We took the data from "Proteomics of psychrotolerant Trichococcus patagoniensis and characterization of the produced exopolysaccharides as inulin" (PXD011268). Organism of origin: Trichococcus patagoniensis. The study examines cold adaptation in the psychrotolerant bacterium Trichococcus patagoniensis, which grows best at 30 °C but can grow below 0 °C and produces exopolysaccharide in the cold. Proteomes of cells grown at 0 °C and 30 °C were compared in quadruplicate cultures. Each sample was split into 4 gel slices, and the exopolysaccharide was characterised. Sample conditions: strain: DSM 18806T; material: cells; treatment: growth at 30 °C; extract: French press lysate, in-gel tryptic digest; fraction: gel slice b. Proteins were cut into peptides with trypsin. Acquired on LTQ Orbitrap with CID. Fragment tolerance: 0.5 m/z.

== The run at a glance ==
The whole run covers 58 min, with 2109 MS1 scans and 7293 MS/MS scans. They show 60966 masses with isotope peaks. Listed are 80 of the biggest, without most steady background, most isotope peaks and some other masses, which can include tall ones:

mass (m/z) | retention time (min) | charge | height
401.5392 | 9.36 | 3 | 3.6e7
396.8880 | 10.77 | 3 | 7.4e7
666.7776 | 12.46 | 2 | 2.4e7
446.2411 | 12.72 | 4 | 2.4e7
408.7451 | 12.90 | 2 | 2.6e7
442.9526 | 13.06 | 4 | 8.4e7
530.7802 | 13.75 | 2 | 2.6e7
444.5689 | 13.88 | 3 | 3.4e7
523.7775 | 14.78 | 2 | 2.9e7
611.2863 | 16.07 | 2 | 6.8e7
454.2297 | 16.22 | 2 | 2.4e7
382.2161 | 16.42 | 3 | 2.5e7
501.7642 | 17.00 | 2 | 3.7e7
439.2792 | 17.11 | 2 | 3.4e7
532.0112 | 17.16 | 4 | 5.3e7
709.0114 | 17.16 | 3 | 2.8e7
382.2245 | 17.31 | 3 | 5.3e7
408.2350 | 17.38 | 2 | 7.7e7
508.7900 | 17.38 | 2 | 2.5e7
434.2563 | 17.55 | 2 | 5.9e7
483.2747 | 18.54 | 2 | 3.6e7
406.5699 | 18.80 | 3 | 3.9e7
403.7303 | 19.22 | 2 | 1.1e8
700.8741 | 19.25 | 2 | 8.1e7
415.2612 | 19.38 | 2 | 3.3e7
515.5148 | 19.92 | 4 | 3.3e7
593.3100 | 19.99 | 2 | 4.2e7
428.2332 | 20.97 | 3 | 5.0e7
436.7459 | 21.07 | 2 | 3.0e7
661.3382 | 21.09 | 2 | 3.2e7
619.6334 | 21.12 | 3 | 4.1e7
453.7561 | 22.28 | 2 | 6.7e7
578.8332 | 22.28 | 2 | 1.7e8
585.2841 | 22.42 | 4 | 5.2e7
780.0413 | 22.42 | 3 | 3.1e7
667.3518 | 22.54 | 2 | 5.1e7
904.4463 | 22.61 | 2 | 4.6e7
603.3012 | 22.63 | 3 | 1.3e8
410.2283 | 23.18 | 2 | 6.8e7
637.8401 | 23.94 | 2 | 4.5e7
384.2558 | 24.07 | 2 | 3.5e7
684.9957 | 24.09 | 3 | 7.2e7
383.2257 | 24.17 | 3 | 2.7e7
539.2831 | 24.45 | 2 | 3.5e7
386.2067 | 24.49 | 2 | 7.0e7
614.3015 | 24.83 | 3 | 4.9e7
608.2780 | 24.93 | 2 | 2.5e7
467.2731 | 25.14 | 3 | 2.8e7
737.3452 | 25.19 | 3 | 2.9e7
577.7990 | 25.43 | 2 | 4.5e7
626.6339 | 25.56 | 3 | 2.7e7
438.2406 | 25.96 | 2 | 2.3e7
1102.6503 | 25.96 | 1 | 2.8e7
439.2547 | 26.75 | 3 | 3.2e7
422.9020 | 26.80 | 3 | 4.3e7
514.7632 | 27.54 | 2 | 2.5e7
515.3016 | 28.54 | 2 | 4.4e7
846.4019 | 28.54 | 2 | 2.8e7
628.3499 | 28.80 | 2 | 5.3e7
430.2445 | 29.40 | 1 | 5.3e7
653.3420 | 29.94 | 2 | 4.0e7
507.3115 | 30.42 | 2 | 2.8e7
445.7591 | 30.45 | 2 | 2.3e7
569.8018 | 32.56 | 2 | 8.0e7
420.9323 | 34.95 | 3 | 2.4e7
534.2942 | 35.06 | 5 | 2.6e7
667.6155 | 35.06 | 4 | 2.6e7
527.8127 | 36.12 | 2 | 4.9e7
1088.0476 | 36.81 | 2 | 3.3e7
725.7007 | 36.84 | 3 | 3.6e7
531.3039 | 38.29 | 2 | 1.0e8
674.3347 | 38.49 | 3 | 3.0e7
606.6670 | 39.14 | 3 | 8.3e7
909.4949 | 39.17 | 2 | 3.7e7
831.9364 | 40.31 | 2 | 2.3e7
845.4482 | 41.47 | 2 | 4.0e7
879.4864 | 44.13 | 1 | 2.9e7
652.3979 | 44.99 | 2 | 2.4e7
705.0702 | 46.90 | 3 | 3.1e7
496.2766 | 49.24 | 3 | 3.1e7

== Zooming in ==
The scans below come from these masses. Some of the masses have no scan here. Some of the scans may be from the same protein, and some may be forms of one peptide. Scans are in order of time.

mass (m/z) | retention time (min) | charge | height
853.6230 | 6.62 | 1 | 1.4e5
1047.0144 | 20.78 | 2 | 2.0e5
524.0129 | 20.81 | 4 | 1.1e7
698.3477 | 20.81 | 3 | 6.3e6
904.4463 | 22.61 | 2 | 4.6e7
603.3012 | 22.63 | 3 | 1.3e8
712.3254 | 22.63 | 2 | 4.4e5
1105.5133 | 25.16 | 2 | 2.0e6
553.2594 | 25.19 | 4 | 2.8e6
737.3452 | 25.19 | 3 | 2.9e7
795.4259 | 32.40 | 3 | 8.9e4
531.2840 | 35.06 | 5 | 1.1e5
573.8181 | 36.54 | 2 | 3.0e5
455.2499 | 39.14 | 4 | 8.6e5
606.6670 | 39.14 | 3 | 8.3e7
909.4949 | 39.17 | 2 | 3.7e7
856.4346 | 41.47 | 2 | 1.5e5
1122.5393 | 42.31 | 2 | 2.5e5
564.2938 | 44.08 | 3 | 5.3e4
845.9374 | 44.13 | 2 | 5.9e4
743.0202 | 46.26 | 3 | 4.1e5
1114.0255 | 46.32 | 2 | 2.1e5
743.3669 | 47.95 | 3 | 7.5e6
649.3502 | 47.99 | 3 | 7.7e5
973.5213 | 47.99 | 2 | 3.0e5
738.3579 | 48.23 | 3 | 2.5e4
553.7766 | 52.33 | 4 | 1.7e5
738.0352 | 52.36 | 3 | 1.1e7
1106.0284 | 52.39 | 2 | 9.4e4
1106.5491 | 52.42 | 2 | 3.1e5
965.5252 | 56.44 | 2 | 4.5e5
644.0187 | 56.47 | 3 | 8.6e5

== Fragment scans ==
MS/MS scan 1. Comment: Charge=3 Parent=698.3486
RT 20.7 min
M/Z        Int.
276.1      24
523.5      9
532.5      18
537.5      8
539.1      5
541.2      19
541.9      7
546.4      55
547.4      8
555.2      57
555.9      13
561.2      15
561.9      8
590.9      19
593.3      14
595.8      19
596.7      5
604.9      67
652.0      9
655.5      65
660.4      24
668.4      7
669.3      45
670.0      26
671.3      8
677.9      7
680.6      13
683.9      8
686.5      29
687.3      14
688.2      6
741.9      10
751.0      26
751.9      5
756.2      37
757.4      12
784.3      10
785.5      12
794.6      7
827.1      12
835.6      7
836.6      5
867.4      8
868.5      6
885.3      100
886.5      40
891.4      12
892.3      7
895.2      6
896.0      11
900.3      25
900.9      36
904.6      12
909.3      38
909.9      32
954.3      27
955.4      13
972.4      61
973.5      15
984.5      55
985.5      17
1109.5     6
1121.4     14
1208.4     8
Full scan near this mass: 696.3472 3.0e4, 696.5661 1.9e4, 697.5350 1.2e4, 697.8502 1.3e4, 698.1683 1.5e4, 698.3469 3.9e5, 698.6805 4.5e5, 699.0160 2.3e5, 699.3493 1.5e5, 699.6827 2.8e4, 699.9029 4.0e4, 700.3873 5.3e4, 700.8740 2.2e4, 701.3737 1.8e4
Fragment annotation:
m/z 276.1: y2 +TR
m/z 593.3: y5 +STE
m/z 756.2: y6 +Y
m/z 984.5: y8 +VE
m/z 1121.4: y9 +H
m/z 561.2: y9²⁺
m/z 904.6: y16²⁺
m/z 784.3: b7
m/z 972.4: b9 +TS
m/z 1109.5: b10 +H
m/z 555.2: b10²⁺
m/z 669.3: b12²⁺ +VE
m/z 751.0: b13²⁺ +Y
m/z 794.6: b14²⁺ +S
m/z 909.3: b16²⁺ +TE
m/z 895.2: y16-H2O²⁺
m/z 539.1: b5-H2O
m/z 660.4: b12-H2O²⁺
m/z 741.9: b13-H2O²⁺
m/z 785.5: b14-H2O²⁺
m/z 900.3: b16-H2O²⁺
m/z 546.4: b10-H2O²⁺ or y14³⁺
m/z 595.8: b11-H2O²⁺ or y10-H2O²⁺
m/z 604.9: y10²⁺ or b11²⁺
m/z 655.5: y11²⁺ or y17³⁺
m/z 885.3: y7 or b8
m/z 1208.4: y10 or b11
m/z 757.4: y6 isotope
m/z 973.5: b9 isotope
m/z 985.5: y8 isotope
Possible peptides:
1. ERGITINTSHVEYSTETR, probability 0.99
From: Elongation factor Tu (tuf, A0A2T5IP87)

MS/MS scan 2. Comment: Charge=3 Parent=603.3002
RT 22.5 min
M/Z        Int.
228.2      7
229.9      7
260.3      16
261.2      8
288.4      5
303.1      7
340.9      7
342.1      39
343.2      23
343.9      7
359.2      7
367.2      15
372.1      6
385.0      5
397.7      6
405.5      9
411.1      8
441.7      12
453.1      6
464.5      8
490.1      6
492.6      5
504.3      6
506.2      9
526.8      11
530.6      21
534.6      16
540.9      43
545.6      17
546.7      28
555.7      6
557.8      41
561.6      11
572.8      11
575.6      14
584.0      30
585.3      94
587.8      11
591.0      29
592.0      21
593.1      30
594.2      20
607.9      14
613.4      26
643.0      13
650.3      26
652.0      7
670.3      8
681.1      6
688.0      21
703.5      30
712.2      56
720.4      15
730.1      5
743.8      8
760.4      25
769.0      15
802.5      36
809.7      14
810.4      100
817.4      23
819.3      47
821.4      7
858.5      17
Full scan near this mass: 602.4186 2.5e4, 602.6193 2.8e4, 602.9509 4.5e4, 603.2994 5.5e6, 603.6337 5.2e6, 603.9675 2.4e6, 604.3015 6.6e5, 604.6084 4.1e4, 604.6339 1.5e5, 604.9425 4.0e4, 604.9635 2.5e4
Compared with scan 1, the neutral mass is about 285.15 Da lighter. The peaks in common include that scan's y5 and y9²⁺. Shifted by that mass, divided by the ion's charge: scan 1's b12²⁺ to 526.8 (b10²⁺ here), b14²⁺ to 652.0 (b12²⁺ here).
Fragment annotation:
m/z 506.2: y4
m/z 593.1: y5 +S
m/z 561.6: y9²⁺
m/z 712.2: y12²⁺ +NTS
m/z 769.0: y13²⁺ +I
m/z 819.3: y14²⁺ +T
m/z 526.8: b10²⁺
m/z 652.0: b12²⁺ +YS
m/z 817.4: b15²⁺ +TET
m/z 367.2: b4-H2O
m/z 670.3: b7-NH3
m/z 643.0: b12-H2O²⁺
Possible peptides:
1. GITINTSHVEYSTETR, probability 0.99
From: Elongation factor Tu (tuf, A0A2T5IP87)

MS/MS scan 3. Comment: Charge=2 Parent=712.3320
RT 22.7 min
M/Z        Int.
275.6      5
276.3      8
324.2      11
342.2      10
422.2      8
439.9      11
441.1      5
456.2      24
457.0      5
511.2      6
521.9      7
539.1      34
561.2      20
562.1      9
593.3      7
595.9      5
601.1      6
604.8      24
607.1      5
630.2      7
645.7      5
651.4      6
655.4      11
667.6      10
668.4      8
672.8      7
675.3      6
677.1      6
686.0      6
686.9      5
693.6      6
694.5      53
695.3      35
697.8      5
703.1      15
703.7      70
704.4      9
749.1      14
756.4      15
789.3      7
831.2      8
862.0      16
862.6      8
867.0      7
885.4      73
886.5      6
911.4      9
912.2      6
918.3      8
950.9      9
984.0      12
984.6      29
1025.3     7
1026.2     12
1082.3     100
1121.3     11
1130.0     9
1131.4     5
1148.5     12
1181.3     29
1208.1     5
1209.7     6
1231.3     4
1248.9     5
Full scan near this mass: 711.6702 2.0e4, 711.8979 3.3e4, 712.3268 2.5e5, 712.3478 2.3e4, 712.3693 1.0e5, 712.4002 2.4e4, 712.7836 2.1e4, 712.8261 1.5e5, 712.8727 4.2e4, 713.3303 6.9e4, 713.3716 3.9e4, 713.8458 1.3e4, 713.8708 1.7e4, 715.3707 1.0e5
Relative to scan 1, this peptide measures about 669.37 Da lighter. The peaks in common include scan 1's y2, y5, y6, y8, y9 and y9²⁺. Shifted by that mass: scan 1's b10 to 439.9 (b4 here).
Fragment annotation:
m/z 276.3: y2 +TR
m/z 593.3: y5 +STE
m/z 756.4: y6 +Y
m/z 885.4: y7 +E
m/z 984.6: y8 +V
m/z 1121.3: y9 +H
m/z 561.2: y9²⁺
m/z 604.8: y10²⁺ +S
m/z 655.4: y11²⁺ +T
m/z 439.9: b4
m/z 539.1: b5 +V
m/z 831.2: b7 +EY
m/z 918.3: b8 +S
m/z 1148.5: b10 +TE
m/z 422.2: b4-H2O
m/z 651.4: b6-NH3
m/z 1131.4: b10-NH3
m/z 511.2: a5
m/z 703.1: parent-H2O²⁺
m/z 886.5: y7 isotope
Possible peptides:
1. NTSHVEYSTETR, probability 0.99
From: Elongation factor Tu (tuf, A0A2T5IP87)

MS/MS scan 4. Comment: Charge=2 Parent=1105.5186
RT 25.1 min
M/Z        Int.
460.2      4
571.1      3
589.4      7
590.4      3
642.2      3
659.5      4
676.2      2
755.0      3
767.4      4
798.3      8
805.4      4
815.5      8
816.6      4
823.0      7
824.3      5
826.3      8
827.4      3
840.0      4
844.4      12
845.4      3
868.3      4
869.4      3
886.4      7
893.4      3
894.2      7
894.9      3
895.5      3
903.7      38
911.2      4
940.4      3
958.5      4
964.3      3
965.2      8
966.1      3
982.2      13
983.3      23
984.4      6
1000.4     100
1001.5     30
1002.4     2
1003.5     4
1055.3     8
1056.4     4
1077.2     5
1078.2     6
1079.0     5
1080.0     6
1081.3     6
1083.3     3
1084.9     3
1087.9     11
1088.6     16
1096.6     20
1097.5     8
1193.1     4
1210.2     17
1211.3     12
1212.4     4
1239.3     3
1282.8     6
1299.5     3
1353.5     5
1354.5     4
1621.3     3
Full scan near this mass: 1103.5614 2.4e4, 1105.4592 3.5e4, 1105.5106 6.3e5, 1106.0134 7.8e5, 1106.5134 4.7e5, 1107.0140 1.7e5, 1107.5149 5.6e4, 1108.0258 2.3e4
Fragment annotation:
m/z 460.2: y3 +RER
m/z 589.4: y4 +E
m/z 886.4: y7 +APE
m/z 1000.4: y8 +N
m/z 1299.5: y11 +AID
m/z 767.4: y13²⁺ +YA
m/z 903.7: y16²⁺ +ASN
m/z 1003.5: y18²⁺ +AE
m/z 911.2: b9
m/z 982.2: b10 +A
m/z 798.3: y6-NH3
m/z 983.3: y8-NH3
m/z 1353.5: y12-NH3
m/z 893.4: b9-H2O
m/z 964.3: b10-H2O
m/z 965.2: b10-NH3
m/z 815.5: y6 or y14-H2O²⁺
m/z 1096.6: parent-H2O²⁺
m/z 590.4: y4 isotope
m/z 966.1: b10-NH3 isotope
m/z 984.4: y8-NH3 isotope
m/z 1001.5: y8 isotope
m/z 1354.5: y12-NH3 isotope
Possible peptides:
1. GFAEASNYAAIDNAPEERER, probability 0.99
From: Elongation factor Tu (tuf, A0A2T5IP87)

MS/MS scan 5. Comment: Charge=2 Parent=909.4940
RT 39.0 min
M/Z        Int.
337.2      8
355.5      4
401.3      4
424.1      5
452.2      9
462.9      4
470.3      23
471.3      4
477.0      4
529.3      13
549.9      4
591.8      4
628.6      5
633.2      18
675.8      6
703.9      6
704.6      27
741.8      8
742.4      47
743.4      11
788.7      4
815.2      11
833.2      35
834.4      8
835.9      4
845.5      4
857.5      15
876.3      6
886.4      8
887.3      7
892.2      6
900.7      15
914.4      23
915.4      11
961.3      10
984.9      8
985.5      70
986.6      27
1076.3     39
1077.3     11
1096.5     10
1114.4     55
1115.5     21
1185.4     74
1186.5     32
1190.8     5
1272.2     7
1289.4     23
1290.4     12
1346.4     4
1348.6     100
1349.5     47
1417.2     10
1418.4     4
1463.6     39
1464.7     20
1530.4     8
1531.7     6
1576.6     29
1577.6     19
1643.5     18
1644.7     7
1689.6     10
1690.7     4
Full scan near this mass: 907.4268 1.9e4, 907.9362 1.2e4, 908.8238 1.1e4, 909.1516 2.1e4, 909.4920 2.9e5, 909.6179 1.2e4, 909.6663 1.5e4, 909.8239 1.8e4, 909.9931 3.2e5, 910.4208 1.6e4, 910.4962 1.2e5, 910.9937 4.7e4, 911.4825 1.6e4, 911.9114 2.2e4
Fragment annotation:
m/z 401.3: y3 +LLR
m/z 529.3: y5 +GA
m/z 742.4: y7 +NV
m/z 857.5: y8 +D
m/z 914.4: y9 +G
m/z 985.5: y10 +A
m/z 1114.4: y11 +E
m/z 1185.4: y12 +A
m/z 1348.6: y13 +Y
m/z 1463.6: y14 +D
m/z 1576.6: y15 +L
m/z 788.7: y15²⁺
m/z 1689.6: y16 +L
m/z 845.5: y16²⁺
m/z 470.3: b4
m/z 633.2: b5 +Y
m/z 833.2: b7 +AE
m/z 961.3: b9 +AG
m/z 1076.3: b10 +D
m/z 1289.4: b12 +NV
m/z 1346.4: b13 +G
m/z 1530.4: b15 +AL
m/z 1643.5: b16 +L
m/z 1096.5: y11-H2O
m/z 337.2: b3-H2O
m/z 452.2: b4-H2O
m/z 815.2: b7-H2O
m/z 886.4: b8-H2O
m/z 876.3: a8
m/z 471.3: b4 isotope
m/z 743.4: y7 isotope
m/z 834.4: b7 isotope
m/z 915.4: y9 isotope
m/z 986.6: y10 isotope
m/z 1077.3: b10 isotope
m/z 1115.5: y11 isotope
m/z 1186.5: y12 isotope
m/z 1290.4: b12 isotope
m/z 1349.5: y13 isotope
m/z 1464.7: y14 isotope
m/z 1577.6: y15 isotope
m/z 1644.7: b16 isotope
m/z 1690.7: y16 isotope
Possible peptides:
1. KLLDYAEAGDNVGALLR, probability 0.99
From: Elongation factor Tu (tuf, A0A2T5IP87)

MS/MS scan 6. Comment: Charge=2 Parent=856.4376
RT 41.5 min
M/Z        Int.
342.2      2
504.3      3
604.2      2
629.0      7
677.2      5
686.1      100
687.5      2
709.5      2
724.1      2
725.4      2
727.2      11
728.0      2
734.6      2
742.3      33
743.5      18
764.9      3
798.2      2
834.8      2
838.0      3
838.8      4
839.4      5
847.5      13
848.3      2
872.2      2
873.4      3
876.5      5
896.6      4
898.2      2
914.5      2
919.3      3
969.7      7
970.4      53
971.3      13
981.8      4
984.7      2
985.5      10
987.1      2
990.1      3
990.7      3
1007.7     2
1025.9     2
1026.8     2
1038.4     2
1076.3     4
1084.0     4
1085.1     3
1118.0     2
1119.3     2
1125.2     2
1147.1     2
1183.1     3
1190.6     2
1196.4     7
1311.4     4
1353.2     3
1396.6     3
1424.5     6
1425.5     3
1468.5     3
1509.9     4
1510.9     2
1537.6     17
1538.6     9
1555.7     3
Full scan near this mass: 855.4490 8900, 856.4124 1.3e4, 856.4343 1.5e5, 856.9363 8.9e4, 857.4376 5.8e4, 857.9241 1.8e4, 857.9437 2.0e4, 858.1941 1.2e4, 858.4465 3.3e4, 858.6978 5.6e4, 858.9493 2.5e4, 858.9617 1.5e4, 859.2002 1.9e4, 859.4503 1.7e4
Fragment annotation: -
Possible peptides: none found

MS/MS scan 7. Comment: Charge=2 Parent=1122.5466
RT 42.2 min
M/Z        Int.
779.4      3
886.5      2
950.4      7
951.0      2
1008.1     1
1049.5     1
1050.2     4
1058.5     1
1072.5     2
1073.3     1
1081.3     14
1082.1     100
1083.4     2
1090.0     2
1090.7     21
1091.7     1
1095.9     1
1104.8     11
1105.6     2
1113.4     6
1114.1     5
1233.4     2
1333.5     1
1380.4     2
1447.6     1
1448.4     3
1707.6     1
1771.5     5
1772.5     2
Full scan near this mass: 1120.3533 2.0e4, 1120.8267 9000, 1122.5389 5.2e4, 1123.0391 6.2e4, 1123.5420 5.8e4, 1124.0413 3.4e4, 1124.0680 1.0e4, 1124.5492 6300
Fragment annotation:
m/z 779.4: y7
m/z 1233.4: y11
m/z 1771.5: y15
m/z 886.5: y15²⁺
m/z 950.4: y16²⁺ +K
m/z 1448.4: b12-NH3
m/z 1113.4: parent-H2O²⁺
m/z 1772.5: y15 isotope
Possible peptides:
1. QTDKPFM(+15.99)M(+15.99)PIEDVFSITGR, probability 0.90
From: Elongation factor Tu (tuf, A0A2T5IP87)

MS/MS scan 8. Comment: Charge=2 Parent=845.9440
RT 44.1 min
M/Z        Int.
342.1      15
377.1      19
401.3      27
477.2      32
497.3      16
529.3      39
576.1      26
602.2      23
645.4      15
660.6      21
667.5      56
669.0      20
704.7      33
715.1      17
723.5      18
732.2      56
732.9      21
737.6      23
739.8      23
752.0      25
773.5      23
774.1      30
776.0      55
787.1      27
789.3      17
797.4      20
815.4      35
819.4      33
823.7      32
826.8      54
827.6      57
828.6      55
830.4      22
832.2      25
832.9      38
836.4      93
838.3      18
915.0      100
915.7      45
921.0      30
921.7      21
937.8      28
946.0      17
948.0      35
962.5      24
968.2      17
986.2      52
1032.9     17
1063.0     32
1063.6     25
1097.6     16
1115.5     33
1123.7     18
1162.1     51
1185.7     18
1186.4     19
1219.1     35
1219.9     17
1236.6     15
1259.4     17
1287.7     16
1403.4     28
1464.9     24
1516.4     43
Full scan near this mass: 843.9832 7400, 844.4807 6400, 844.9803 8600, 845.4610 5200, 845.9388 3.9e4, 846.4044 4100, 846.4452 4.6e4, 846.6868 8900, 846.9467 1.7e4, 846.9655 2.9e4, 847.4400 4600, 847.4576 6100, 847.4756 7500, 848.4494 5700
Relative to scan 5, the neutral mass is about 127.10 Da lighter. Recurring here: that scan's y5. Moved by the same mass: that scan's b12 to 1162.1 (b11 here), b13 to 1219.1 (b12 here), b15 to 1403.4 (b14 here), b16 to 1516.4 (b15 here).
Fragment annotation:
m/z 529.3: y5
m/z 986.2: y10
m/z 1115.5: y11 +E
m/z 1186.4: y12 +A
m/z 789.3: y15²⁺ +LDY
m/z 342.1: b3 +LLD
m/z 576.1: b5 +YA
m/z 776.0: b7 +EA
m/z 948.0: b9 +GD
m/z 1063.0: b10 +N(+0.98)
m/z 1162.1: b11 +V
m/z 1219.1: b12 +G
m/z 1403.4: b14 +AL
m/z 1516.4: b15 +L
m/z 968.2: y10-H2O
Possible peptides:
1. LLDYAEAGDN(+0.98)VGALLR, probability 0.98
From: Elongation factor Tu (tuf, A0A2T5IP87)

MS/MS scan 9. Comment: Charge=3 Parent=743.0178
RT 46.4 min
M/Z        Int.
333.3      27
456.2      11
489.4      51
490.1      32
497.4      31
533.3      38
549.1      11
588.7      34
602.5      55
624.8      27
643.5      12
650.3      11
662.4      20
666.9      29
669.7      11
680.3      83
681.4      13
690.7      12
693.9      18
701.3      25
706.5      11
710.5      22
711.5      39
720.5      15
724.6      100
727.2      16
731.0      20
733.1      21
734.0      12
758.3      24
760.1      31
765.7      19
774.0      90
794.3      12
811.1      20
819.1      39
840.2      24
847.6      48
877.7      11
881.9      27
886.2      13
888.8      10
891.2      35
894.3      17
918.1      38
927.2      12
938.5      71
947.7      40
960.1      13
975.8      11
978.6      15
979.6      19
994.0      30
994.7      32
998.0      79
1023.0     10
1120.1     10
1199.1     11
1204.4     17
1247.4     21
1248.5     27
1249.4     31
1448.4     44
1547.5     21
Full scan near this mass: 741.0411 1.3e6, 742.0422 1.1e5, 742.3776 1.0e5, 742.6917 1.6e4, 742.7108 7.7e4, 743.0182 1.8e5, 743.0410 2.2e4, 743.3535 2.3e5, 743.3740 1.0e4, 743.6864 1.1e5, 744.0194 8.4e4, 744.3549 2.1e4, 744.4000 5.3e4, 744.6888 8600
Fragment annotation:
m/z 333.3: y3 +TGR
m/z 533.3: y5 +SI
m/z 680.3: y6 +F
m/z 894.3: y8 +DV
m/z 690.7: y12²⁺
m/z 456.2: b4
m/z 1204.4: b10
m/z 602.5: b10²⁺
m/z 724.6: b12²⁺ +ED
m/z 1547.5: b13 +V
m/z 891.2: b15²⁺ +FS
m/z 947.7: b16²⁺ +I
m/z 662.4: y6-H2O
m/z 847.6: b7 or b14²⁺
m/z 681.4: y6 isotope
Possible peptides:
1. (-17.03)-QTDKPFM(+15.99)M(+15.99)PIEDVFSITGR, probability 0.99
From: Elongation factor Tu (tuf, A0A2T5IP87)

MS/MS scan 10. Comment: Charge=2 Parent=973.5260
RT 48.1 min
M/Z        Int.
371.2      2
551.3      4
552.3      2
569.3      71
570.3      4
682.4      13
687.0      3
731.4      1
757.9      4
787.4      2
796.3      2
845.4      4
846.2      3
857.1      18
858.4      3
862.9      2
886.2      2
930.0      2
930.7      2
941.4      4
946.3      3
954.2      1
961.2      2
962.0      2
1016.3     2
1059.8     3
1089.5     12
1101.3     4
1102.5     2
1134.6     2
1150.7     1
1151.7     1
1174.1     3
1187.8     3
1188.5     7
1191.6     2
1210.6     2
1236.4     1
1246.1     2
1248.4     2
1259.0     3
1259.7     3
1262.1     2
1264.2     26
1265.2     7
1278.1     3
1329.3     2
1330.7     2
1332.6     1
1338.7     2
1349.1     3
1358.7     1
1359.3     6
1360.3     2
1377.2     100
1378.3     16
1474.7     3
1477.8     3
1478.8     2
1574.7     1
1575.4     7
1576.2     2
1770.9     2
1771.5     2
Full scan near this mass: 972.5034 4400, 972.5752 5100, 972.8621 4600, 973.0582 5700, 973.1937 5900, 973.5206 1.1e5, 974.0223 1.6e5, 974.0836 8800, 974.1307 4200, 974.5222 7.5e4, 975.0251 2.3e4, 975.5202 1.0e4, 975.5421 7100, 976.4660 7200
Fragment annotation:
m/z 569.3: y5
m/z 682.4: y6 +I
m/z 845.4: y7 +Y
m/z 1089.5: y9 +DE
m/z 1188.5: y10 +V
m/z 1259.7: y11 +A
m/z 1477.8: y13 +M(+15.99)A
m/z 857.1: b8
m/z 1101.3: b10 +DE
m/z 1264.2: b11 +Y
m/z 1377.2: b12 +I
m/z 1474.7: b13 +P
m/z 1575.4: b14 +T
m/z 551.3: y5-H2O
m/z 570.3: y5 isotope
m/z 1265.2: b11 isotope
m/z 1378.3: b12 isotope
m/z 1478.8: y13 isotope
Possible peptides:
1. ILELM(+15.99)AAVDEYIPTPVR, probability 0.99
From: Elongation factor Tu (tuf, A0A2T5IP87)

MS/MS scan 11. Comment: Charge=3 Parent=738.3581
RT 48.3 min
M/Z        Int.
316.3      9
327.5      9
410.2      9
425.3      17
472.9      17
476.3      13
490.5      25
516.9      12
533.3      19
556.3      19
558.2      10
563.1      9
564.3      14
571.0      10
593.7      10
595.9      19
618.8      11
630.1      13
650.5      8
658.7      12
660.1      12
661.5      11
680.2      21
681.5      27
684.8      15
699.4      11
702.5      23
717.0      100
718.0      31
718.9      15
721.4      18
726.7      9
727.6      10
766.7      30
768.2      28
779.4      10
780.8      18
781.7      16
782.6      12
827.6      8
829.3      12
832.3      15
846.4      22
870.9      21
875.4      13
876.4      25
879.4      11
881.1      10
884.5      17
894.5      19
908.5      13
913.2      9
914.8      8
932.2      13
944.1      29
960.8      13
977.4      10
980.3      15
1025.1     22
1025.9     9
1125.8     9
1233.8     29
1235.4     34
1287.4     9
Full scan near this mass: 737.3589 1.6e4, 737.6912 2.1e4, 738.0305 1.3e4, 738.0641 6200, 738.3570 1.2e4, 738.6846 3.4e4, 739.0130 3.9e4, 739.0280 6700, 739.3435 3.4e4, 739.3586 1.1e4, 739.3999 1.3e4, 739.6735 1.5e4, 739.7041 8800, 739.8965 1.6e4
Fragment annotation:
m/z 533.3: y5
m/z 680.2: y6 +F
m/z 779.4: y7 +V
m/z 894.5: y8 +D
m/z 1233.8: y11 +PIE
m/z 425.3: b7²⁺
m/z 980.3: b8 +M
m/z 595.9: b10²⁺ +PI
m/z 884.5: b15²⁺
Possible peptides:
1. Q(+0.98)TDKPFMMPIEDVFSITGR, probability 0.35
From: Elongation factor Tu (tuf, A0A2T5IP87), if the peptide is right

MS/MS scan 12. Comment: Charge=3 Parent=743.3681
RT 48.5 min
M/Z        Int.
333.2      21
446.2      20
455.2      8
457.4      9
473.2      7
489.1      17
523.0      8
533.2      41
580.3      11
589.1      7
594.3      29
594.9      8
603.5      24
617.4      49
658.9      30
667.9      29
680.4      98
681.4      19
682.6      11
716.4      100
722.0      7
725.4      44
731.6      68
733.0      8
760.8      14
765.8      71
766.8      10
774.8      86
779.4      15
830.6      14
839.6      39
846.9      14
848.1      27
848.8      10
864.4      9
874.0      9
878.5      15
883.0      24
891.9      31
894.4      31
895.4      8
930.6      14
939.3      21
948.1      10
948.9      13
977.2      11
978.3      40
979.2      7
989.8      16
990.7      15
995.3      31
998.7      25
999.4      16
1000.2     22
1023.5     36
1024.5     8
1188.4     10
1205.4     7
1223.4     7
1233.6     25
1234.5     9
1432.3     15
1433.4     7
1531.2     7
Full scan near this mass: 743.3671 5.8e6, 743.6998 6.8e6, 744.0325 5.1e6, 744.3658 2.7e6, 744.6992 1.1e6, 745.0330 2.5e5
Relative to scan 7, the neutral mass is about 16.00 Da lighter. Recurring here: scan 7's y7 and y11. Shifted by that mass, divided by the ion's charge: scan 7's y15²⁺ to 878.5.
Fragment annotation:
m/z 333.2: y3 +TGR
m/z 446.2: y4 +I
m/z 533.2: y5 +S
m/z 680.4: y6 +F
m/z 779.4: y7 +V
m/z 894.4: y8 +D
m/z 1023.5: y9 +E
m/z 1233.6: y11 +PI
m/z 617.4: y11²⁺
m/z 878.5: y15²⁺
m/z 1000.2: y17²⁺ +DK
m/z 473.2: b4
m/z 864.4: b7 +PFM(+15.99)
m/z 995.3: b8 +M
m/z 1205.4: b10 +PI
m/z 603.5: b10²⁺
m/z 667.9: b11²⁺ +E
m/z 725.4: b12²⁺ +D
m/z 774.8: b13²⁺ +V
m/z 848.8: b14²⁺ +F
m/z 891.9: b15²⁺ +S
m/z 948.9: b16²⁺ +I
m/z 998.7: b17²⁺ +T
m/z 455.2: b4-H2O
m/z 594.3: b10-H2O²⁺
m/z 658.9: b11-H2O²⁺
m/z 716.4: b12-H2O²⁺
m/z 765.8: b13-H2O²⁺
m/z 839.6: b14-H2O²⁺
m/z 883.0: b15-H2O²⁺
m/z 681.4: y6 isotope
m/z 895.4: y8 isotope
m/z 1024.5: y9 isotope
m/z 1234.5: y11 isotope
Possible peptides:
1. QTDKPFM(+15.99)MPIEDVFSITGR, probability 0.80
2. QTDKPFMM(+15.99)PIEDVFSITGR, probability 0.15
Localization is not certain.
From: Elongation factor Tu (tuf, A0A2T5IP87)

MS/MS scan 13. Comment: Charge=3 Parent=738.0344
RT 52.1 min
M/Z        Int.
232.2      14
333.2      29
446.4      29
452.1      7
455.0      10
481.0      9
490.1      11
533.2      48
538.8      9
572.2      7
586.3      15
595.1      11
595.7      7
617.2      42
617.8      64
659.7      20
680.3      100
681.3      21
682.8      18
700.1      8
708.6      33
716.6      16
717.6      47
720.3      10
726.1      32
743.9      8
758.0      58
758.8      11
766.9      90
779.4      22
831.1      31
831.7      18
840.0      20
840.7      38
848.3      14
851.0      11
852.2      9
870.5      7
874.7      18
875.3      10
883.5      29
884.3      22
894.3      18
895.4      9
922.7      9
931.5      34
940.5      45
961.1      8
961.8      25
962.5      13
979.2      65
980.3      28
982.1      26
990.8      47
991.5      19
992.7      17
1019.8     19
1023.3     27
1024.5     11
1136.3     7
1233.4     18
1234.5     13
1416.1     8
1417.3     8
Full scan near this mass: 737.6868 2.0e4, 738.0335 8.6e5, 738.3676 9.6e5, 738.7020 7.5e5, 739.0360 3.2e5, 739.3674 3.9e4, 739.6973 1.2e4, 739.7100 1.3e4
Relative to scan 9, the neutral mass is about 14.95 Da lighter. The peaks in common include that scan's y3, y5, y6 and y8. Shifted by that mass, divided by the ion's charge: that scan's b10²⁺ to 595.1, b12²⁺ to 717.6, b16²⁺ to 940.5, y12²⁺ to 682.8.
Fragment annotation:
m/z 232.2: y2 +GR
m/z 333.2: y3 +T
m/z 446.4: y4 +I
m/z 533.2: y5 +S
m/z 680.3: y6 +F
m/z 779.4: y7 +V
m/z 894.3: y8 +D
m/z 1023.3: y9 +E
m/z 1136.3: y10 +I
m/z 617.8: y11²⁺ +P
m/z 682.8: y12²⁺ +M
m/z 870.5: y15²⁺ +PFM
m/z 848.3: b7
m/z 979.2: b8 +M
m/z 490.1: b8²⁺
m/z 538.8: b9²⁺ +P
m/z 595.1: b10²⁺ +I
m/z 659.7: b11²⁺ +E
m/z 717.6: b12²⁺ +D
m/z 766.9: b13²⁺ +V
m/z 840.7: b14²⁺ +F
m/z 940.5: b16²⁺ +SI
m/z 990.8: b17²⁺ +T
m/z 1019.8: b18²⁺ +G
m/z 586.3: b10-H2O²⁺
m/z 708.6: b12-H2O²⁺
m/z 758.0: b13-H2O²⁺
m/z 931.5: b16-H2O²⁺
m/z 982.1: b17-H2O²⁺
m/z 681.3: y6 isotope
m/z 895.4: y8 isotope
m/z 980.3: b8 isotope
m/z 1024.5: y9 isotope
Possible peptides:
1. QTDKPFMMPIEDVFSITGR, probability 0.99
From: Elongation factor Tu (tuf, A0A2T5IP87)

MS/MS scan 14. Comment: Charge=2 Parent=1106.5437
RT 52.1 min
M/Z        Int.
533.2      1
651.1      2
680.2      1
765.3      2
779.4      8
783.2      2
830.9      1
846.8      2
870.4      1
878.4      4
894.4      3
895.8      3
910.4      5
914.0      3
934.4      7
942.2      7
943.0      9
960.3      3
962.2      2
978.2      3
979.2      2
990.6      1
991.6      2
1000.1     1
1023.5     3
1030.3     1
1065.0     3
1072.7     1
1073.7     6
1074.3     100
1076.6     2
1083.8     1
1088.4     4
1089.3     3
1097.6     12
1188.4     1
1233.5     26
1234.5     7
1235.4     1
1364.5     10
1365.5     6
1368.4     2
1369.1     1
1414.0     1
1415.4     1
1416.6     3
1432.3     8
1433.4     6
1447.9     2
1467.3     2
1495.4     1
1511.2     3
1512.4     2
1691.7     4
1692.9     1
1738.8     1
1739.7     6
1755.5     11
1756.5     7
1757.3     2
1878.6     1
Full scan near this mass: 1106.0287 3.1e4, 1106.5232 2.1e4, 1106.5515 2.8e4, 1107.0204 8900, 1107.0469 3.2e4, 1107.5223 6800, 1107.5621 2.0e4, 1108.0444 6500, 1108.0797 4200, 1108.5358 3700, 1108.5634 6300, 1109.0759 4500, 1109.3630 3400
The same neutral mass as scan 13, at another charge and at about the same time. Shared peaks include scan 13's y6, y7, y8 and y9.
Fragment annotation:
m/z 680.2: y6
m/z 779.4: y7 +V
m/z 894.4: y8 +D
m/z 1023.5: y9 +E
m/z 1233.5: y11 +PI
m/z 1364.5: y12 +M
m/z 1739.7: y15 +PFM
m/z 934.4: y16²⁺ +K
m/z 1076.6: b9
m/z 1416.6: b12-NH3
m/z 1097.6: parent-H2O²⁺
m/z 1234.5: y11 isotope
m/z 1365.5: y12 isotope
Possible peptides:
1. QTDKPFMMPIEDVFSITGR, probability 0.99
From: Elongation factor Tu (tuf, A0A2T5IP87)

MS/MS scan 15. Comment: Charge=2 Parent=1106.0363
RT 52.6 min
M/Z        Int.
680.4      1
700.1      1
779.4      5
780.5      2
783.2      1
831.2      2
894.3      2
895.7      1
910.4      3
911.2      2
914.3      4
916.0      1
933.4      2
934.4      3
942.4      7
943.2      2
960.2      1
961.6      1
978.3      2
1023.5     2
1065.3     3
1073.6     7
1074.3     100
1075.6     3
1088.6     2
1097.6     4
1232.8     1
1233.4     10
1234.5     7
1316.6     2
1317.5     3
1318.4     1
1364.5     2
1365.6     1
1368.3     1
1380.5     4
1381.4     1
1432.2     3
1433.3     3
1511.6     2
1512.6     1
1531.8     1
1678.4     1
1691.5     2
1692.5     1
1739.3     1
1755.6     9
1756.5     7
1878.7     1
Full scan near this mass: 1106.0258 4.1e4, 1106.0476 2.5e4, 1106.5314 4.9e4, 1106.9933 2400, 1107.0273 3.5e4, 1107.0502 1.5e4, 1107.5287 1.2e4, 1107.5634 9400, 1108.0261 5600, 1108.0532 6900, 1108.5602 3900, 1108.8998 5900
Against scan 14, this peptide measures about 1.01 Da lighter. Shared peaks include that scan's y7, y8 and y11.
Fragment annotation:
m/z 779.4: y7
m/z 894.3: y8 +D
m/z 1233.4: y11 +PIE
m/z 1380.5: y12 +M(+15.99)
m/z 1511.6: y13 +M
m/z 1755.6: y15 +PF
m/z 942.4: y16²⁺ +K
m/z 978.3: b8
m/z 1317.5: b11 +PIE
m/z 780.5: y7 isotope
m/z 1234.5: y11 isotope
m/z 1318.4: b11 isotope
m/z 1381.4: y12 isotope
m/z 1512.6: y13 isotope
m/z 1756.5: y15 isotope
Possible peptides:
1. (-17.03)-QTDKPFMM(+15.99)PIEDVFSITGR, probability 0.60
2. (-17.03)-QTDKPFM(+15.99)MPIEDVFSITGR, probability 0.40
Localization is not certain.
From: Elongation factor Tu (tuf, A0A2T5IP87)

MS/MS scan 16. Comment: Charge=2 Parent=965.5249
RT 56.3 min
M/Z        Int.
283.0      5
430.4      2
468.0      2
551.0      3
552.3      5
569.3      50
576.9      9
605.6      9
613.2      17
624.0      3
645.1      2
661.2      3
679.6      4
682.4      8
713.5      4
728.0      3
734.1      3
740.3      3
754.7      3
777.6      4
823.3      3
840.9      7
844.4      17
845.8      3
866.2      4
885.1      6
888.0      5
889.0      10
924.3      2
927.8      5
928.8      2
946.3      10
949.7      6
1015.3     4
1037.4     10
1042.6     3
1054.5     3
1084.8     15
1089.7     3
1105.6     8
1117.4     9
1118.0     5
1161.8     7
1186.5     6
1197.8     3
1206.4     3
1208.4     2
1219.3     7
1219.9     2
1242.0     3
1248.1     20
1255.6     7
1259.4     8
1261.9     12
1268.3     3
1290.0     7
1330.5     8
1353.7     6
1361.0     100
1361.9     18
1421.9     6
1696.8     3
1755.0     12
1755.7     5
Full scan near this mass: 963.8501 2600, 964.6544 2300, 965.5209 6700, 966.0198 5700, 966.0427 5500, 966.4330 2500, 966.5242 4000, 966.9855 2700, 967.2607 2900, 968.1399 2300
Compared with scan 10, this peptide measures about 16.00 Da lighter. Shared peaks include that scan's y5, y6 and y11.
Fragment annotation:
m/z 569.3: y5
m/z 682.4: y6 +I
m/z 1259.4: y11
m/z 1330.5: y12 +A
m/z 1755.7: b16
m/z 552.3: y5-NH3
m/z 823.3: b8-H2O
Possible peptides:
1. ILELMAAVDEYIPTPVR, probability 0.90
From: Elongation factor Tu (tuf, A0A2T5IP87)

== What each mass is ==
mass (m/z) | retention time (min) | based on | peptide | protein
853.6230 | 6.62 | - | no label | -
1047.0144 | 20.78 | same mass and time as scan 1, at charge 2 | ERGITINTSHVEYSTETR | tuf
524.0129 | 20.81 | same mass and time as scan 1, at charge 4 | ERGITINTSHVEYSTETR | tuf
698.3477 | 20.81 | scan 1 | ERGITINTSHVEYSTETR | tuf
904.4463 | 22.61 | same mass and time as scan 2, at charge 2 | GITINTSHVEYSTETR | tuf
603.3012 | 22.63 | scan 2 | GITINTSHVEYSTETR | tuf
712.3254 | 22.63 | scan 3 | NTSHVEYSTETR | tuf
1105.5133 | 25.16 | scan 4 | GFAEASNYAAIDNAPEERER | tuf
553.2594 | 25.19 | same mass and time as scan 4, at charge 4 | GFAEASNYAAIDNAPEERER | tuf
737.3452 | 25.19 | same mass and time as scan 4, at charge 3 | GFAEASNYAAIDNAPEERER | tuf
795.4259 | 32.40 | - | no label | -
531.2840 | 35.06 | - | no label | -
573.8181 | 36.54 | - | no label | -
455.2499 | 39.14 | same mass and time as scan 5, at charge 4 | KLLDYAEAGDNVGALLR | tuf
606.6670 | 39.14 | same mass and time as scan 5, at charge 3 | KLLDYAEAGDNVGALLR | tuf
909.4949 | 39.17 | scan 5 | KLLDYAEAGDNVGALLR | tuf
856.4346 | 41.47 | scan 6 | no label | -
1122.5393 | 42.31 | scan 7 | QTDKPFM(+15.99)M(+15.99)PIEDVFSITGR | tuf
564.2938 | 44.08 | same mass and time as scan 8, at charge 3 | LLDYAEAGDN(+0.98)VGALLR | tuf
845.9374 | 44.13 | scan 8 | LLDYAEAGDN(+0.98)VGALLR | tuf
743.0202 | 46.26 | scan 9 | (-17.03)-QTDKPFM(+15.99)M(+15.99)PIEDVFSITGR | tuf
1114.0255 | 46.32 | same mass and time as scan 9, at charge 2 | (-17.03)-QTDKPFM(+15.99)M(+15.99)PIEDVFSITGR | tuf
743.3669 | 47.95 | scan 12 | QTDKPFM(+15.99)MPIEDVFSITGR (site uncertain) | tuf
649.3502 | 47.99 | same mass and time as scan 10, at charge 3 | ILELM(+15.99)AAVDEYIPTPVR | tuf
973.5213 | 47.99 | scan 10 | ILELM(+15.99)AAVDEYIPTPVR | tuf
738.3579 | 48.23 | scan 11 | Q(+0.98)TDKPFMMPIEDVFSITGR (only a guess) | tuf, if the peptide is right
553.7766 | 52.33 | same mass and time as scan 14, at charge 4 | QTDKPFMMPIEDVFSITGR | tuf
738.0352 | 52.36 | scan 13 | QTDKPFMMPIEDVFSITGR | tuf
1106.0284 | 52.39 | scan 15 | (-17.03)-QTDKPFMM(+15.99)PIEDVFSITGR (site uncertain) | tuf
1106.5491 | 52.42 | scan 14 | QTDKPFMMPIEDVFSITGR | tuf
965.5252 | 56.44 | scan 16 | ILELMAAVDEYIPTPVR | tuf
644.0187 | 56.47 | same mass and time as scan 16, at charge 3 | ILELMAAVDEYIPTPVR | tuf

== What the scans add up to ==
- Scans 1, 2, 3, 4, 5, 7, 8, 9, 10, 12, 13, 14, 15 and 16: 8 peptides of Elongation factor Tu (tuf, A0A2T5IP87). These scans cover residues 40-75, 189-224 and 265-281 of its 395 residues. Scan 11 may belong here too.